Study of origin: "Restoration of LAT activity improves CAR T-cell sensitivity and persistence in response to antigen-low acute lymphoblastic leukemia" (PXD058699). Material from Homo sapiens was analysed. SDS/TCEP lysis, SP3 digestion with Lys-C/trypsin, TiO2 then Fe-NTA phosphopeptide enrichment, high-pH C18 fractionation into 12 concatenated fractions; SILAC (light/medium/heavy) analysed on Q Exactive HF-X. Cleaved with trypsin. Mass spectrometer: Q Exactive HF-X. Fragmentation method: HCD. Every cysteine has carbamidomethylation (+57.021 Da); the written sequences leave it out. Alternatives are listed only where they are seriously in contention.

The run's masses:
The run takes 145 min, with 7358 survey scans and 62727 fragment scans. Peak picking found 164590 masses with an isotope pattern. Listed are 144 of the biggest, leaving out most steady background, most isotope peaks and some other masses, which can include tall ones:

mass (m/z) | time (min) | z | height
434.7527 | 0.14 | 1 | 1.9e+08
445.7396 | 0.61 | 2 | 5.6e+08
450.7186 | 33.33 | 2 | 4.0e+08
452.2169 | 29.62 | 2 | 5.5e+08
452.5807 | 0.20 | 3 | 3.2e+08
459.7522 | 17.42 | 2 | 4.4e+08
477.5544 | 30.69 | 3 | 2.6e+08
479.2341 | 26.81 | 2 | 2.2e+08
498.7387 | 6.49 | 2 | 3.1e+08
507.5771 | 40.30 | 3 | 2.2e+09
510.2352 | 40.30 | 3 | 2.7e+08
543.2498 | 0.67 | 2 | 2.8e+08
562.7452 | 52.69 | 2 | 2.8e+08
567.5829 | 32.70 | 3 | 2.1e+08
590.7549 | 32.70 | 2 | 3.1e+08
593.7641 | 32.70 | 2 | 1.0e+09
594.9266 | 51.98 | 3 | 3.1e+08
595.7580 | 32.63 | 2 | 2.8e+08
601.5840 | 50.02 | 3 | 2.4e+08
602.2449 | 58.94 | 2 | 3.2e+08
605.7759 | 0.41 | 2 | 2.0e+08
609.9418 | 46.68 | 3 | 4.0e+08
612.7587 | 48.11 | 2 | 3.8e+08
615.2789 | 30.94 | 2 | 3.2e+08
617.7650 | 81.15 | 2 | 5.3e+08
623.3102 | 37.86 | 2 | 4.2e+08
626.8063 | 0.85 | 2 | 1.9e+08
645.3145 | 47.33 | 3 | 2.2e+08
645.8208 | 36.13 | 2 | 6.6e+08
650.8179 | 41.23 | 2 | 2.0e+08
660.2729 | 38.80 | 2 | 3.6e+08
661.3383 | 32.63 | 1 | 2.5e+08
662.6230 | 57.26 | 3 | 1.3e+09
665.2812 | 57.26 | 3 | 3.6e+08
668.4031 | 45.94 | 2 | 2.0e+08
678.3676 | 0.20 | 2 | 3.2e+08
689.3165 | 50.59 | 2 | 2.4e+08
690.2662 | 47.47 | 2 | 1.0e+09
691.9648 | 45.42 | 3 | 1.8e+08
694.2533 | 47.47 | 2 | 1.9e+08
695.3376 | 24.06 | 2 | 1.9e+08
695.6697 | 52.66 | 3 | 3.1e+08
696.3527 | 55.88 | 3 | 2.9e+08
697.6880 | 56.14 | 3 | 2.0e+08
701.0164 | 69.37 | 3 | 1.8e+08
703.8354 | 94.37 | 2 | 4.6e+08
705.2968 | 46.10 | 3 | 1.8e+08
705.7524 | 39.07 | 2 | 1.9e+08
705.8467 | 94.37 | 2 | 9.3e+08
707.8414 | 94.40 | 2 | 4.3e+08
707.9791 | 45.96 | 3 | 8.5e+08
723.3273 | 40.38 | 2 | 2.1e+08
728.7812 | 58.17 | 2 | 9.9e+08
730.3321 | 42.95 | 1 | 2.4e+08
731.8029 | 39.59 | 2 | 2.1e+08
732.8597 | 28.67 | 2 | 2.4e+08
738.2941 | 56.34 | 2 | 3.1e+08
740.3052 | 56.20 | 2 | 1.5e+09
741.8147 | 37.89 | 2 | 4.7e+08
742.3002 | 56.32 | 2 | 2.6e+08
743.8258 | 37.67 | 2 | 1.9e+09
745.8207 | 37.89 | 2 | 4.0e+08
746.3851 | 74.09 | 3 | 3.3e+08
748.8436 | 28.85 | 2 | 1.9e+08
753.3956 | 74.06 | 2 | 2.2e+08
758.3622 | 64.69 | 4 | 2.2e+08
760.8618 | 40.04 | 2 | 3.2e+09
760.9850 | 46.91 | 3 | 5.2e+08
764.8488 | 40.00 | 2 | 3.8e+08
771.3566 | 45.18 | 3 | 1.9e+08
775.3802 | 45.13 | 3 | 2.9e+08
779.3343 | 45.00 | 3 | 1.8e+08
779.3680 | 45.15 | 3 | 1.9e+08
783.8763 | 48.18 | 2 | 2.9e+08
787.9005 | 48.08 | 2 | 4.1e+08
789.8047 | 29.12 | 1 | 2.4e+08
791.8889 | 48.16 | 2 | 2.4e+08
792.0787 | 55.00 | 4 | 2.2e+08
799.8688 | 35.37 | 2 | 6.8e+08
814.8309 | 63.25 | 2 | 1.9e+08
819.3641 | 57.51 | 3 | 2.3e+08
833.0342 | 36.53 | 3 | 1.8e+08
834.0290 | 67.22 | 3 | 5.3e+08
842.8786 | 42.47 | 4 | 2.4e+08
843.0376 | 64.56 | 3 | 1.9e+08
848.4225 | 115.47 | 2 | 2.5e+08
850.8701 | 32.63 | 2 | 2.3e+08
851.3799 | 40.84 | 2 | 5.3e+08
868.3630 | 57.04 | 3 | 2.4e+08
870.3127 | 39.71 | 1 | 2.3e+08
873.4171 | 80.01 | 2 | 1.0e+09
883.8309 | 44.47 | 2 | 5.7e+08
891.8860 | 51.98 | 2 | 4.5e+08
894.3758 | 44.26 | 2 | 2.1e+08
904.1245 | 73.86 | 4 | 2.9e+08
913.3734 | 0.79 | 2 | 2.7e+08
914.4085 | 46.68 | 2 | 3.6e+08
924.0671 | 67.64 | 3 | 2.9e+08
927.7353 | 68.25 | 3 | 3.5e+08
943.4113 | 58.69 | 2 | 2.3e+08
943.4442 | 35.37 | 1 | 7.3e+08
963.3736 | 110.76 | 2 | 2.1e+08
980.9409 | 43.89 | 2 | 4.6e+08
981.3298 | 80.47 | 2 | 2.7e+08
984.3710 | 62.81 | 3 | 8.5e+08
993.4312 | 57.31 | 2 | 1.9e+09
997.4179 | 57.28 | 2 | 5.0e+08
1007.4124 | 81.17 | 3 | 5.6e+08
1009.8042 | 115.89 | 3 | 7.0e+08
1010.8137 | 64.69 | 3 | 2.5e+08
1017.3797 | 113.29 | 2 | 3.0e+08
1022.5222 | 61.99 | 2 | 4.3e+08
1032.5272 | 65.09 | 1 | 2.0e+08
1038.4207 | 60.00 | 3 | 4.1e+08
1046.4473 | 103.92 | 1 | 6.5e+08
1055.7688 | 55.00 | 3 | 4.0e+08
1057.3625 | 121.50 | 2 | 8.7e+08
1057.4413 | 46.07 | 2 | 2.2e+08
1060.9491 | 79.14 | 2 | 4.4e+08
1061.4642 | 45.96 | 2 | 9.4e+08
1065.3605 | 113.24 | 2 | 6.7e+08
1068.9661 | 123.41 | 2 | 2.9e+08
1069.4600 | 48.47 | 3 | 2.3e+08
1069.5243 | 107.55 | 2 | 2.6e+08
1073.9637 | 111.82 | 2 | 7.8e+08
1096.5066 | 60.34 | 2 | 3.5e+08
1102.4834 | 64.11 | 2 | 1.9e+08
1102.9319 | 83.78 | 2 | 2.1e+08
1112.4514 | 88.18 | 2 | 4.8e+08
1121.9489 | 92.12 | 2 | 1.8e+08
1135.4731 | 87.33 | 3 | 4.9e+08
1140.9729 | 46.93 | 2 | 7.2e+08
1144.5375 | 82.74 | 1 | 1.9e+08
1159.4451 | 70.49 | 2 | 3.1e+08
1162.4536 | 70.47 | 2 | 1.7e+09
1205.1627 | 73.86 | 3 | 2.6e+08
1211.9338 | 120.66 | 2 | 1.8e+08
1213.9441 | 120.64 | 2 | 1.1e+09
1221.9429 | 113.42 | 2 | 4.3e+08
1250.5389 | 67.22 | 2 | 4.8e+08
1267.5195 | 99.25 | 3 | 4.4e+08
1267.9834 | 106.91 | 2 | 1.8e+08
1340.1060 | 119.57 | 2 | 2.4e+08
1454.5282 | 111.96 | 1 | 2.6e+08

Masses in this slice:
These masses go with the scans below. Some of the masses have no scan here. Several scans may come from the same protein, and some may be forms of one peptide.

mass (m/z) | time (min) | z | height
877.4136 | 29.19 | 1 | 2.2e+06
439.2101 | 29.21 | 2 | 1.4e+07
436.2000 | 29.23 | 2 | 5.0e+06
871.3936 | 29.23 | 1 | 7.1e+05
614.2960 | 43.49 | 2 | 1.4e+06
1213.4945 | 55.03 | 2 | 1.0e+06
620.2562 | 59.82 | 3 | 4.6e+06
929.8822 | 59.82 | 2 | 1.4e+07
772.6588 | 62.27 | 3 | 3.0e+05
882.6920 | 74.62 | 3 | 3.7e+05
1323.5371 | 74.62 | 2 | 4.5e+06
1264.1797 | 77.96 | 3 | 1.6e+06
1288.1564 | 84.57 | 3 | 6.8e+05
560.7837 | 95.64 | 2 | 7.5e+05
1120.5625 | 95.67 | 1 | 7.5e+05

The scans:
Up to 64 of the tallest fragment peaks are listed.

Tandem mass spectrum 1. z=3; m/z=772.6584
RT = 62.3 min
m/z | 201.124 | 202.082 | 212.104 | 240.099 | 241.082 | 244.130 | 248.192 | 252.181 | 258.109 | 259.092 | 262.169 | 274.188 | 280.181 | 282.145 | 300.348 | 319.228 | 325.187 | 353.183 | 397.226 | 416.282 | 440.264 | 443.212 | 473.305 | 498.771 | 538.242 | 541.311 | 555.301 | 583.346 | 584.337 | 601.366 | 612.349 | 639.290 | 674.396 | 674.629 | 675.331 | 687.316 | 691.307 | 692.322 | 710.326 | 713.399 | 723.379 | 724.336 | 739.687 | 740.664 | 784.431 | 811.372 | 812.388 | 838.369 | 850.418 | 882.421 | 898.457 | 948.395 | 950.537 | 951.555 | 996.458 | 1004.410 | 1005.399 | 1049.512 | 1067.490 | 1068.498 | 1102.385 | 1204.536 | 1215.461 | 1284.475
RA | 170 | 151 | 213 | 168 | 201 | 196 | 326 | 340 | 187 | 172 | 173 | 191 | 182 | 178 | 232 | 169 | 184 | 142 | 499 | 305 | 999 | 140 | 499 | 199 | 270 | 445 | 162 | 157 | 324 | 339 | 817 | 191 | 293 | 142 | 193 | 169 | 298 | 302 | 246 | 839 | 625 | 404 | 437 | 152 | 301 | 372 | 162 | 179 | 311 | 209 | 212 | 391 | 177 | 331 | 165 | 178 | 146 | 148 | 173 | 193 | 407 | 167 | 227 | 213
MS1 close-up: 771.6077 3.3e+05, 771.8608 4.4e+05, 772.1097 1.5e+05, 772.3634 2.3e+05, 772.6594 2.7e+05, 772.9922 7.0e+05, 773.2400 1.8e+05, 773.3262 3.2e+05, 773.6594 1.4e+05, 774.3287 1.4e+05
Rank 1: EAGLSQS[Phospho]HDDLSNATATPS[Phospho]VR, probability 55%; alternatively EAGLS[Phospho]QSHDDLSNATATPS[Phospho]VR, probability 30%
These differ only in where the modification sits.
What each peak is for the leading candidate: b3-18 240.099 | int ATA 244.130 | b3 258.109 | y2 274.188 | b4-18 353.183 | y4-98 440.264 | y4 538.242 | y5-98 541.311 | y6-98 612.349 | y5 639.290 | y6-18 692.322 | y6 710.326 | y7-98 713.399 | y8-98 784.431 | y7 811.372 | y8 882.421 | y9 996.458 | b10-18 1102.385 | b11-18 1215.461

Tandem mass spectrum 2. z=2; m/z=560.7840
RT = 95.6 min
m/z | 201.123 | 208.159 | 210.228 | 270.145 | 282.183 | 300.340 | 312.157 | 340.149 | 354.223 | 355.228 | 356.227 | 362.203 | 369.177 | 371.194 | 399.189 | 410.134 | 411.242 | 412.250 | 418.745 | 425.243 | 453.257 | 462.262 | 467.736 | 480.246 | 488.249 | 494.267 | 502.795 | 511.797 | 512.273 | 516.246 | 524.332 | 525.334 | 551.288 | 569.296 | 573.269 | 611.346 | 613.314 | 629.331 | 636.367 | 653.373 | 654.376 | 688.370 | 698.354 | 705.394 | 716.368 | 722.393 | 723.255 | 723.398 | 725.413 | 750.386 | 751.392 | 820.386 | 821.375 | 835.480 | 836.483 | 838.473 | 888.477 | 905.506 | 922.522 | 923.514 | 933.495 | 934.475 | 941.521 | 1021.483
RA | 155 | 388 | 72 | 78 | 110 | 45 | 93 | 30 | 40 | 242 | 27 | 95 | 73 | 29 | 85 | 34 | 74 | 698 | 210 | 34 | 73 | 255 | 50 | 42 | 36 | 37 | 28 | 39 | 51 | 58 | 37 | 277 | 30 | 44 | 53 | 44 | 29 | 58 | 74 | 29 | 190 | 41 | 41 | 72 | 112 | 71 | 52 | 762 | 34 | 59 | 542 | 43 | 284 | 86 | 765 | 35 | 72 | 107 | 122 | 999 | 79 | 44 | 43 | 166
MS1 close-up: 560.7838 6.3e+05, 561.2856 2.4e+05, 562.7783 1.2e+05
Rank 1: VSLS[Phospho]EIGFGK[Label:2H(4)], probability 99%
What each peak is: int SL 201.123 | y2 208.159 | b3-18 282.183 | y3 355.228 | y7-98(2+) 362.203 | int LS[Phospho]E 410.134 | y4 412.250 | y8-98(2+) 418.745 | y9-98(2+) 462.262 | y8(2+) 467.736 | parent-98(2+) 511.797 | y5 525.334 | b6-98 611.346 | y6-18 636.367 | y6 654.376 | y7-98 723.398 | y7 821.375 | y8-98 836.483 | y9-98 923.514 | y9 1021.483

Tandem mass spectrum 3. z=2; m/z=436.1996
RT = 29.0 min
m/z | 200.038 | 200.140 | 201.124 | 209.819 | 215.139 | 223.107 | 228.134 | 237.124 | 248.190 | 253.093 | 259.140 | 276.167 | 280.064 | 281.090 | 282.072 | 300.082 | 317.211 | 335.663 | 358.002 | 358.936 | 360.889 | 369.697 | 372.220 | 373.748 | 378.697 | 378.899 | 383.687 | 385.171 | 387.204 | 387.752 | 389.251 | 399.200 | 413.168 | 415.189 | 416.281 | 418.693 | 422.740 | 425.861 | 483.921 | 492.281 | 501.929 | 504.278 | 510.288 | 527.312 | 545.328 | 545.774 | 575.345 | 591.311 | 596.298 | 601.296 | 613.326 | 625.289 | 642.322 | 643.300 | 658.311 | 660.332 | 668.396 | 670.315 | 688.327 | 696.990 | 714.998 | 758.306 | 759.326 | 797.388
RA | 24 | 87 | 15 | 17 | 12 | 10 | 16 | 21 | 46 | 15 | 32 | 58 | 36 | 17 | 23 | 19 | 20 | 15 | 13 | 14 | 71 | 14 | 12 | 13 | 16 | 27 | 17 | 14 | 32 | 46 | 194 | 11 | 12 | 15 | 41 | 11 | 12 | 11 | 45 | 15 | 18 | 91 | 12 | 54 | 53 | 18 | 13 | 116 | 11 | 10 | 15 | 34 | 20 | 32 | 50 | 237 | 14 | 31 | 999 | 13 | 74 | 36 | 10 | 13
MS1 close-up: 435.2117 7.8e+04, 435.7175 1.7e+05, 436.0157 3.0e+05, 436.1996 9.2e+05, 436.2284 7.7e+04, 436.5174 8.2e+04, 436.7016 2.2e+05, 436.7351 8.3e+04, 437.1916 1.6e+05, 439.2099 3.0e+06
Rank 1: LS[Phospho]SDLTR, probability 85%; alternatively IS[Phospho]SDLTR, probability 5%
The sequence fits with Ile and with Leu.
What each peak is for the leading candidate: a2 253.093 | y2-17 259.140 | y2 276.167 | b2 281.090 | y3-17 372.220 | b4-98 385.171 | y3 389.251 | y4 504.278 | y5 591.311 | y6-98 660.332 | y6 758.306

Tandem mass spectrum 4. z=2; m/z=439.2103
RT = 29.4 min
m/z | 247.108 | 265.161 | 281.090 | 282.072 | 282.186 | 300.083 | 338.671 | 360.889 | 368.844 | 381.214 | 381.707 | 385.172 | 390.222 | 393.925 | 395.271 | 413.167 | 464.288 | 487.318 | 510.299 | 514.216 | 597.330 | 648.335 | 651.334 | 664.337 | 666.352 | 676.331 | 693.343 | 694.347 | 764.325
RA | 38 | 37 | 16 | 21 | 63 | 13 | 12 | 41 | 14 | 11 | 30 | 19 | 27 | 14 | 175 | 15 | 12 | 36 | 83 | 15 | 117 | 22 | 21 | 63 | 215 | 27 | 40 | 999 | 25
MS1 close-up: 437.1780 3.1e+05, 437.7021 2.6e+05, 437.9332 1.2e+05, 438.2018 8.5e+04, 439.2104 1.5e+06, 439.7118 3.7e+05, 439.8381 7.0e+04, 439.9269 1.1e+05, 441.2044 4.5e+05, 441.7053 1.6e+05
Relative to scan 3, this peptide measures about 6.02 Da heavier. The peaks in common include scan 3's b2. Shifted by that mass: scan 3's y2 to 282.186, y3 to 395.271, y4 to 510.299, y5 to 597.330, y6 to 764.325.
Rank 1: LS[Phospho]SDLTR[Label:13C(6)], probability 95%
What each peak is: y2-17 265.161 | b2 281.090 | y2 282.186 | b4-98 385.172 | parent-98(2+) 390.222 | y3 395.271 | y4 510.299 | y5 597.330 | y6-98 666.352 | y6 764.325

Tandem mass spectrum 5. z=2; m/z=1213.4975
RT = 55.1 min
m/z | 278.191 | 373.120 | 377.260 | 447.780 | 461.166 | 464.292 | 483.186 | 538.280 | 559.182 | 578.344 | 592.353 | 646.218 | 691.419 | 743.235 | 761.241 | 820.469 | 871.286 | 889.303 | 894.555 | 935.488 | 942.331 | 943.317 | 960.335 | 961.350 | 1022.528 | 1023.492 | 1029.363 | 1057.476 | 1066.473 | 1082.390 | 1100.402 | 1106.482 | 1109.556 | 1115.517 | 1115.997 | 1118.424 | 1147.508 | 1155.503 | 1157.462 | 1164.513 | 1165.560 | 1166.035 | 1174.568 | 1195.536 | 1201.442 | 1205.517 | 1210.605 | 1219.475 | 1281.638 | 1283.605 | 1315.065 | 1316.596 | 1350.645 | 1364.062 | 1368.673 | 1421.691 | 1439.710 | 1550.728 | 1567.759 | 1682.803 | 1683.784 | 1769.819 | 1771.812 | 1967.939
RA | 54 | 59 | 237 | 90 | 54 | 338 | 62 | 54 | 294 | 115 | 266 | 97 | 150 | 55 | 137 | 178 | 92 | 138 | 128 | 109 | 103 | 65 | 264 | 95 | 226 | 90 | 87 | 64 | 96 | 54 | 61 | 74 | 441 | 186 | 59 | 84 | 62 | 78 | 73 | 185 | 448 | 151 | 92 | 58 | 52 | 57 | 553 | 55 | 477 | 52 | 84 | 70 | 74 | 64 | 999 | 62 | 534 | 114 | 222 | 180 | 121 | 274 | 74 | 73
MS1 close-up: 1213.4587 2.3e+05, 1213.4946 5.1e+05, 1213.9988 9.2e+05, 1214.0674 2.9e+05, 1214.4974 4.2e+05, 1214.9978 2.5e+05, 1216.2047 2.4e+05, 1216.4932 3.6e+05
Rank 1: MGS[Phospho]DGESDQASATSSDEVQSPVR[Label:13C(6)], probability 98%
What each peak is: b4-98 373.120 | y3 377.260 | y4 464.292 | b6-98 559.182 | y5 592.353 | b7-98 646.218 | y6 691.419 | b8-98 761.241 | y7 820.469 | b9-98 889.303 | y8 935.488 | b10-98 960.335 | y9 1022.528 | y10 1109.556 | b12-98 1118.424 | parent-98(2+) 1164.513 | y11 1210.605 | b13-98 1219.475 | y12 1281.638 | y13-18 1350.645 | y13 1368.673 | y14-18 1421.691 | y14 1439.710 | y15-17 1550.728 | y15 1567.759 | y16 1682.803 | y17 1769.819

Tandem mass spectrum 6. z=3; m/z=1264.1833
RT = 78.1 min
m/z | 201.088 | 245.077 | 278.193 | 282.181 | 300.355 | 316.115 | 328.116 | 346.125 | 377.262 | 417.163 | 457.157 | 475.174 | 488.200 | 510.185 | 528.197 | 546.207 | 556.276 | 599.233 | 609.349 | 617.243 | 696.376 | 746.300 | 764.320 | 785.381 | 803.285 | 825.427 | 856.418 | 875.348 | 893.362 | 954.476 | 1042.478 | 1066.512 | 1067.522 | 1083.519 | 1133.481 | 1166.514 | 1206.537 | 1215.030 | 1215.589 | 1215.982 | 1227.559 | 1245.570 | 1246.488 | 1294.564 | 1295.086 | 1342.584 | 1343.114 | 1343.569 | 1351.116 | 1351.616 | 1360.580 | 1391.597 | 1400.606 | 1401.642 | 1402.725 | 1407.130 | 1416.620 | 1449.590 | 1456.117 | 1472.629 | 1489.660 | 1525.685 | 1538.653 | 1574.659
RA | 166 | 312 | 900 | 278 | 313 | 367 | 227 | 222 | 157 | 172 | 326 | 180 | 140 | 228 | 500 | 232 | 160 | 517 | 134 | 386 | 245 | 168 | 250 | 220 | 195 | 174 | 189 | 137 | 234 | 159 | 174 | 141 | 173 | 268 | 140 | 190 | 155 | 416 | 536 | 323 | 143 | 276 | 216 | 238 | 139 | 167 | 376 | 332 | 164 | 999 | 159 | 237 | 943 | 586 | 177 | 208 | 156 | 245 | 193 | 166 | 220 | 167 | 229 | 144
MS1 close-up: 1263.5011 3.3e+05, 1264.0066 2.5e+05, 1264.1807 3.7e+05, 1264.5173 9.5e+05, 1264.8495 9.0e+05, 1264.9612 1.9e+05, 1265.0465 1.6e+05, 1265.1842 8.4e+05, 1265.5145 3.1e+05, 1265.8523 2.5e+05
Rank 1: ETDEAAFEPDYNESDSES[Phospho]NVS[Phospho]VK[Label:2H(4)]EEESSGNISK[Label:2H(4)], probability 20%; alternatively ETDEAAFEPDYNESDS[Phospho]ESNVS[Phospho]VK[Label:2H(4)]EEESSGNISK[Label:2H(4)], probability 20%; alternatively ETDEAAFEPDYNES[Phospho]DSESNVS[Phospho]VK[Label:2H(4)]EEESSGNISK[Label:2H(4)], probability 15%; alternatively ETDEAAFEPDYNESDS[Phospho]ES[Phospho]NVSVK[Label:2H(4)]EEESSGNISK[Label:2H(4)], probability 10%
These differ only in where the modification sits.
What each peak is for the leading candidate: int DEA 316.115 | b3-18 328.116 | b3 346.125 | int TDEA 417.163 | b4-18 457.157 | b4 475.174 | b5-18 528.197 | b5 546.207 | b6-18 599.233 | y6 609.349 | b6 617.243 | y7 696.376 | b7-18 746.300 | b7 764.320 | y8 825.427 | b8-18 875.348 | b8 893.362 | y9 954.476 | y10 1083.519 | y23-98(2+) 1294.564 | y23(2+) 1343.569 | y25-98(2+) 1400.606 | y25(2+) 1449.590 | y27-98(2+) 1538.653

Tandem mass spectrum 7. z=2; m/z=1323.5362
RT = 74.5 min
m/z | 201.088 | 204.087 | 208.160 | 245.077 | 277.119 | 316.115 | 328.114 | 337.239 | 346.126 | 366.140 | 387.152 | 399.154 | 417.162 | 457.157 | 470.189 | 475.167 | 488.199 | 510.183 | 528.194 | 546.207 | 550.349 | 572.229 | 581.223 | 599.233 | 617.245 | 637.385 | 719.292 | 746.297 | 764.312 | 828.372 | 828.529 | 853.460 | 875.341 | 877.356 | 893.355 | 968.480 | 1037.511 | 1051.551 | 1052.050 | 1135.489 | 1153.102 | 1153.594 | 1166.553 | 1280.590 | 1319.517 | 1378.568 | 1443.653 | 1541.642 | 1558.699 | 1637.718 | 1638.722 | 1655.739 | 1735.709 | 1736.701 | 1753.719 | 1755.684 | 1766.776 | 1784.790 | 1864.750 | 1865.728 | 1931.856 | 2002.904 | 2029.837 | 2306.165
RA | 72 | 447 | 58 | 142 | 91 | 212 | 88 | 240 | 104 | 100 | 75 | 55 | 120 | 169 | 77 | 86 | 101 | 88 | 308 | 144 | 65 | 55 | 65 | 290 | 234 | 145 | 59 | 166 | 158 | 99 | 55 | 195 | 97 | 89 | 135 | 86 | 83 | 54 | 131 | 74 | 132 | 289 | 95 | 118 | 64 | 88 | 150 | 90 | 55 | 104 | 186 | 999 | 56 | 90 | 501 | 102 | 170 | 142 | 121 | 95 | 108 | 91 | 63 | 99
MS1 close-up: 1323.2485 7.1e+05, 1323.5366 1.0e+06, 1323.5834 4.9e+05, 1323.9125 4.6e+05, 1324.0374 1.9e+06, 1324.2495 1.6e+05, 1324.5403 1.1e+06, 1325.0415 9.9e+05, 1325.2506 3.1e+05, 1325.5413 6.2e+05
Rank 1: ETDEAAFEPDYNES[Phospho]DSESNVSVK[Label:2H(4)], probability 98%
What each peak is: int EA 201.088 | int DE 245.077 | int FE 277.119 | int DEA 316.115 | b3-18 328.114 | y3 337.239 | b3 346.126 | int DEAA 387.152 | int TDEA 417.162 | b4-18 457.157 | b4 475.167 | b5-18 528.194 | b5 546.207 | y5 550.349 | b6-18 599.233 | b6 617.245 | y6 637.385 | b7-18 746.297 | b7 764.312 | y15-98(2+) 828.372 | y8 853.460 | b8-18 875.341 | y15(2+) 877.356 | b8 893.355 | y9 968.480 | y10-98 1037.511 | y10 1135.489 | y11-98 1166.553 | y12-98 1280.590 | y12 1378.568 | y13-98 1443.653 | y13 1541.642 | y14-98 1558.699 | y15-98 1655.739 | y15-18 1735.709 | y15-17 1736.701 | y15 1753.719 | y16-98 1784.790 | y16-18 1864.750 | y16-17 1865.728 | y17-98 1931.856 | y18-98 2002.904 | y17 2029.837

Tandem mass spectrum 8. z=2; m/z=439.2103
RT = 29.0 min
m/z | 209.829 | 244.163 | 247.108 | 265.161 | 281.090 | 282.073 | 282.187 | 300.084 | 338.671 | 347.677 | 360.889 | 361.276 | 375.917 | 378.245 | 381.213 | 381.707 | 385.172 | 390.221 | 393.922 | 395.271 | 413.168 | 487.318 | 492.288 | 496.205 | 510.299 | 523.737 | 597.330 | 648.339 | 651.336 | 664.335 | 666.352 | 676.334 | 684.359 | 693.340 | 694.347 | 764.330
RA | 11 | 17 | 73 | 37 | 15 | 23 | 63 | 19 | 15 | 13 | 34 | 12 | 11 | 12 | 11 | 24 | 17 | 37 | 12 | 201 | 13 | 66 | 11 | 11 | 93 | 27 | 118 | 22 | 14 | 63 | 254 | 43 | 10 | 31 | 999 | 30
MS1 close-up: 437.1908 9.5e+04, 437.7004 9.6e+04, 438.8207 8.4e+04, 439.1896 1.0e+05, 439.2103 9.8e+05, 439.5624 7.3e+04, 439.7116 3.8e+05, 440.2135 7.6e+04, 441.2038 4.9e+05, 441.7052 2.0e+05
The same precursor as scan 4 and at about the same time. Recurring here: that scan's b2, y2, y3, y4, y5 and y6.
Rank 1: LS[Phospho]SDLTR[Label:13C(6)], probability 95%
What each peak is: y2-17 265.161 | b2 281.090 | y2 282.187 | y3-17 378.245 | b4-98 385.172 | parent-98(2+) 390.221 | y3 395.271 | y4-18 492.288 | y4 510.299 | y5 597.330 | y6-98 666.352 | y6 764.330

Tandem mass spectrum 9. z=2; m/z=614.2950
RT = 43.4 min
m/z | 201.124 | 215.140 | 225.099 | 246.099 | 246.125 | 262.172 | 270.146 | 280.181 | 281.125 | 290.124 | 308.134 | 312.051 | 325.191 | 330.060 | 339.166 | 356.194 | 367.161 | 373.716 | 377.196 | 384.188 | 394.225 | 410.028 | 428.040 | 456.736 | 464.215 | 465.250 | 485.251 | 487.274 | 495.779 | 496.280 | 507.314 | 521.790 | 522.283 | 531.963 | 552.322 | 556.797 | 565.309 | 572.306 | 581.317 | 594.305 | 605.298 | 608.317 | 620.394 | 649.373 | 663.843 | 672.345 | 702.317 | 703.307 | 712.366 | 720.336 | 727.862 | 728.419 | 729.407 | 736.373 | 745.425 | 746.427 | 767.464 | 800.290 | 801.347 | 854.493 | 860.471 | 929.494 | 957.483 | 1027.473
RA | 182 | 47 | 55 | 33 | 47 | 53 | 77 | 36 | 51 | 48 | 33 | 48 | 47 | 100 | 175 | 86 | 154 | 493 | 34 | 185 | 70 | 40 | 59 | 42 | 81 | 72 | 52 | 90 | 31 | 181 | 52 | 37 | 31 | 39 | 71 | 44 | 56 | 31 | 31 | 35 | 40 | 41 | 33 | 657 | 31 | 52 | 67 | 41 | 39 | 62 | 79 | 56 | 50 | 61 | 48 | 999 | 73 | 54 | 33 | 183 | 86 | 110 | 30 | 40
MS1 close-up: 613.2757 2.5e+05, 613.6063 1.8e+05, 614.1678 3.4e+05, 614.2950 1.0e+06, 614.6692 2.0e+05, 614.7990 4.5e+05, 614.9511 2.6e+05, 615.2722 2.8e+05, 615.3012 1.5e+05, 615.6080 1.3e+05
Rank 1: SIS[Phospho]NPPGSNLR[Label:13C(6)], probability 99%
What each peak is: b2 201.124 | b3-98 270.146 | y6(2+) 325.191 | int PPGS 339.166 | y7(2+) 373.716 | b4-98 384.188 | y9-98(2+) 465.250 | y10-98(2+) 521.790 | y5 552.322 | parent-98(2+) 565.309 | parent-18(2+) 605.298 | y6 649.373 | y7-18 728.419 | y7-17 729.407 | y7 746.427 | y8 860.471 | y9-98 929.494 | y9 1027.473

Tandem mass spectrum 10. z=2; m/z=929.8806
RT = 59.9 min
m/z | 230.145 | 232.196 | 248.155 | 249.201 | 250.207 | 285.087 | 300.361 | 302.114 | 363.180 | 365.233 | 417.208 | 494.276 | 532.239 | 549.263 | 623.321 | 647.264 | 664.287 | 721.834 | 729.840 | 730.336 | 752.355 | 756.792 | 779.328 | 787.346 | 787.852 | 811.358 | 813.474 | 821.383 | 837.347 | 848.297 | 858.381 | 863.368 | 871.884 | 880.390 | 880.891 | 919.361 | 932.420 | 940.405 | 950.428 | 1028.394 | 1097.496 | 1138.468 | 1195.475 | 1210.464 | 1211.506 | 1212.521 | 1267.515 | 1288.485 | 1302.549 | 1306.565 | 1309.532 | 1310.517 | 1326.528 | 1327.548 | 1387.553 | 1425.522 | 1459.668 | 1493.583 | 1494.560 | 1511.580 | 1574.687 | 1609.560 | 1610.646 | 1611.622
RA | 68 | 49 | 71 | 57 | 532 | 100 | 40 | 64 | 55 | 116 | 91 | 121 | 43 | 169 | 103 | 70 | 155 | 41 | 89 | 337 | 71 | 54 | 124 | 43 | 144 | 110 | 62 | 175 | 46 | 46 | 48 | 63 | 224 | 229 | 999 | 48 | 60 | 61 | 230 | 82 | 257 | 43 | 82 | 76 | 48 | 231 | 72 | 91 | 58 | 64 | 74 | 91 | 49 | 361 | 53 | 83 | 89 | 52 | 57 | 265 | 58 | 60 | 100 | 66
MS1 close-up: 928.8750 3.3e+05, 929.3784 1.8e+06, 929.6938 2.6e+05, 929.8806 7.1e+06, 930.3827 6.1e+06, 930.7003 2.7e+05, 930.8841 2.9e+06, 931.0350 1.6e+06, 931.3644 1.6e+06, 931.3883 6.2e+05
Rank 1: WDK[Label:2H(4)]DDFES[Phospho]EEEDVK[Label:2H(4)], probability 99%
What each peak is: y2-18 232.196 | int DK[Label:2H(4)] 248.155 | y2 250.207 | b2 302.114 | int DK[Label:2H(4)]D 363.180 | y3 365.233 | b3-17 417.208 | y4 494.276 | b4-17 532.239 | b4 549.263 | y5 623.321 | b5-17 647.264 | b5 664.287 | y12-98(2+) 730.336 | y6 752.355 | y12(2+) 779.328 | y13-98(2+) 787.852 | b6 811.358 | y7-98 821.383 | parent-98(2+) 880.891 | y7 919.361 | b7 940.405 | y8-98 950.428 | y9-98 1097.496 | b9-98 1138.468 | y9 1195.475 | y10-98 1212.521 | b10-98 1267.515 | y11-98 1327.548 | y11 1425.522 | y12-98 1459.668 | b12-98 1511.580 | y13-98 1574.687 | b12 1609.560 | b13-98 1610.646

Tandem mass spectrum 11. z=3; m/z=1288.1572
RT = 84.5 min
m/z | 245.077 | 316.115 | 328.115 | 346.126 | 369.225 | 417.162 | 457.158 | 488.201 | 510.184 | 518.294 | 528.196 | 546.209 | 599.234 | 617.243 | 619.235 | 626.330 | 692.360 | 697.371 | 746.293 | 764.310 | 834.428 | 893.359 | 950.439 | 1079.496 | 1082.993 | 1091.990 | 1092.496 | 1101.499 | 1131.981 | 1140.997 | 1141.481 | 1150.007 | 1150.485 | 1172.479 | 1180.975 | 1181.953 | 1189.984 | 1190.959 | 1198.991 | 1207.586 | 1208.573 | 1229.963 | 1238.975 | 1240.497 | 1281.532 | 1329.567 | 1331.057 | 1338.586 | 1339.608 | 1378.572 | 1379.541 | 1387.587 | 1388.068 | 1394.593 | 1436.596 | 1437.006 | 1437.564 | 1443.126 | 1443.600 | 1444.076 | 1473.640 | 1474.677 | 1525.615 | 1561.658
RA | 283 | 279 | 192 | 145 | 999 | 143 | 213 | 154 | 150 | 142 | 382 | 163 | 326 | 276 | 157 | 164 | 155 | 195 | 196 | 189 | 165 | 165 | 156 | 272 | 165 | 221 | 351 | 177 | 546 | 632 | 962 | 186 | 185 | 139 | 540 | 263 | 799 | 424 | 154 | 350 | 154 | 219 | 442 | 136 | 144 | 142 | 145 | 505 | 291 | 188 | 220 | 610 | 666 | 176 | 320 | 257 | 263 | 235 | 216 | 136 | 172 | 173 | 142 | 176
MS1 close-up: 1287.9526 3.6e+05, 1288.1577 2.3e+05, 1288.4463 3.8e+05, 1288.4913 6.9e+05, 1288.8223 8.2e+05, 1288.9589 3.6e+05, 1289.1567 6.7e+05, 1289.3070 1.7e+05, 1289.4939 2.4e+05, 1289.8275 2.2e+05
Rank 1: ETDEAAFEPDYNES[Phospho]DSES[Phospho]NVS[Phospho]VKEEESSGNISK, probability 20%; alternatively ETDEAAFEPDYNES[Phospho]DS[Phospho]ESNVS[Phospho]VKEEESSGNISK, probability 20%; alternatively ETDEAAFEPDYNESDS[Phospho]ES[Phospho]NVS[Phospho]VKEEESSGNISK, probability 20%; alternatively ETDEAAFEPDYNES[Phospho]DS[Phospho]ES[Phospho]NVSVKEEESSGNISK, probability 5%
These differ only in where the modification sits.
What each peak is for the leading candidate: int DEA 316.115 | b3-18 328.115 | b3 346.126 | int TDEA 417.162 | b4-18 457.158 | y5 518.294 | b5-18 528.196 | b5 546.209 | b6-18 599.234 | b6 617.243 | int PDYNE 619.235 | y7 692.360 | b7-18 746.293 | b7 764.310 | b8 893.359 | y9 950.439 | y10 1079.496 | y11 1207.586 | y24(2+) 1437.006 | y13 1473.640

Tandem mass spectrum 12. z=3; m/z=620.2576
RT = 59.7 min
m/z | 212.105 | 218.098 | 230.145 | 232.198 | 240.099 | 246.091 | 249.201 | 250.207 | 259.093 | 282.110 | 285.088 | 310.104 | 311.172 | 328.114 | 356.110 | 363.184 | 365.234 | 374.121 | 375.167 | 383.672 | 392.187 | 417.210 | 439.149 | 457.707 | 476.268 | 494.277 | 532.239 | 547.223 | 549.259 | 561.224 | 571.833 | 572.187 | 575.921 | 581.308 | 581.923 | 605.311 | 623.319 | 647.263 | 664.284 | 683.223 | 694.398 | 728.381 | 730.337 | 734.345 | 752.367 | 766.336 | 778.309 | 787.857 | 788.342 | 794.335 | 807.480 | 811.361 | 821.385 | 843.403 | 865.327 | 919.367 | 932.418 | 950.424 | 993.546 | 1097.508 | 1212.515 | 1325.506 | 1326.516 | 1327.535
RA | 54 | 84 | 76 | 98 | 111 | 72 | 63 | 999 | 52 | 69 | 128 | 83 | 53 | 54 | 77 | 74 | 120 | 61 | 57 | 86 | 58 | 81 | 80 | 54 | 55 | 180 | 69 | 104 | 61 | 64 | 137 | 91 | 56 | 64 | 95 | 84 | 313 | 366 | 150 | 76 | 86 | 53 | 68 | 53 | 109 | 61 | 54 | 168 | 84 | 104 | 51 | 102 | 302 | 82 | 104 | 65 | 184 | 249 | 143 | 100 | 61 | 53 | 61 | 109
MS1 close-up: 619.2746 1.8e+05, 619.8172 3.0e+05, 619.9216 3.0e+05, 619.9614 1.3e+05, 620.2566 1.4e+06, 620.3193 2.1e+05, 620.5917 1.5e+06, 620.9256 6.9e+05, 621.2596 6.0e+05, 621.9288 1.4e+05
The same neutral mass as scan 10, in a different charge state and at about the same time. Recurring here: scan 10's b5, b6, y2, y3, y4, y5, y6 and y7.
Rank 1: WDK[Label:2H(4)]DDFES[Phospho]EEEDVK[Label:2H(4)], probability 99%
What each peak is: y2-18 232.198 | y2 250.207 | int EE 259.093 | int EED-18 356.110 | int DK[Label:2H(4)]D 363.184 | y3 365.234 | int EED 374.121 | b3-17 417.210 | y4-18 476.268 | y4 494.277 | b4-17 532.239 | b4 549.259 | y5-18 605.311 | y5 623.319 | b5-17 647.263 | b5 664.284 | y12-98(2+) 730.337 | y6-18 734.345 | y6 752.367 | y13-98(2+) 787.857 | b6-17 794.335 | b6 811.361 | y7-98 821.385 | y7 919.367 | y8-98 950.424 | y9-98 1097.508 | y10-98 1212.515 | y11-98 1327.535

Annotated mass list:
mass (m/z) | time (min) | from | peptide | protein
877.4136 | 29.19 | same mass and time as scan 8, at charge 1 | LS[Phospho]SDLTR[Label:13C(6)] | RBBP6 (or a close relative)
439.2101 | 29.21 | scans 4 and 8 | LS[Phospho]SDLTR[Label:13C(6)] | RBBP6 (or a close relative)
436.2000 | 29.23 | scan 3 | LS[Phospho]SDLTR | RBBP6 (or a close relative)
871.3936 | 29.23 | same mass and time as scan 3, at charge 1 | LS[Phospho]SDLTR | RBBP6 (or a close relative)
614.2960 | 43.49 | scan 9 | SIS[Phospho]NPPGSNLR[Label:13C(6)] | WNK1
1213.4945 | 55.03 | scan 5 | MGS[Phospho]DGESDQASATSSDEVQSPVR[Label:13C(6)] | CDK16
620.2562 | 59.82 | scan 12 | WDK[Label:2H(4)]DDFES[Phospho]EEEDVK[Label:2H(4)] | RBBP6
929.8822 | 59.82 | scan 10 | WDK[Label:2H(4)]DDFES[Phospho]EEEDVK[Label:2H(4)] | RBBP6
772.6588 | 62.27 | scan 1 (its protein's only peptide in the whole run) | EAGLSQS[Phospho]HDDLSNATATPS[Phospho]VR (site uncertain) | C2CD2L (rests on one peptide)
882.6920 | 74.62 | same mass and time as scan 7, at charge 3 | ETDEAAFEPDYNES[Phospho]DSESNVSVK[Label:2H(4)] | RBBP6
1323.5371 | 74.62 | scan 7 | ETDEAAFEPDYNES[Phospho]DSESNVSVK[Label:2H(4)] | RBBP6
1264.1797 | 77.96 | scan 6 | ETDEAAFEPDYNESDSES[Phospho]NVS[Phospho]VK[Label:2H(4)]EEESSGNISK[Label:2H(4)] (only a guess) | RBBP6, if the peptide is right
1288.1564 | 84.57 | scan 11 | ETDEAAFEPDYNES[Phospho]DSES[Phospho]NVS[Phospho]VKEEESSGNISK (only a guess) | RBBP6, if the peptide is right
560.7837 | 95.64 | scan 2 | VSLS[Phospho]EIGFGK[Label:2H(4)] | CDK16
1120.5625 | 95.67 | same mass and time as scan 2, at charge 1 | VSLS[Phospho]EIGFGK[Label:2H(4)] | CDK16

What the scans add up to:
- Scans 2 and 5: 2 peptides of Cyclin-dependent kinase 16 (CDK16, Q00536). These scans cover residues 76-98 and 152-161 of its 496 residues.
- Scans 3, 4, 7, 8, 10 and 12: 3 peptides of E3 ubiquitin-protein ligase RBBP6 (RBBP6, Q7Z6E9). These scans cover residues 1321-1334 and 1624-1653 of its 1792 residues. 1 of the peptides could also come from a close relative. Scans 6 and 11 may belong here too.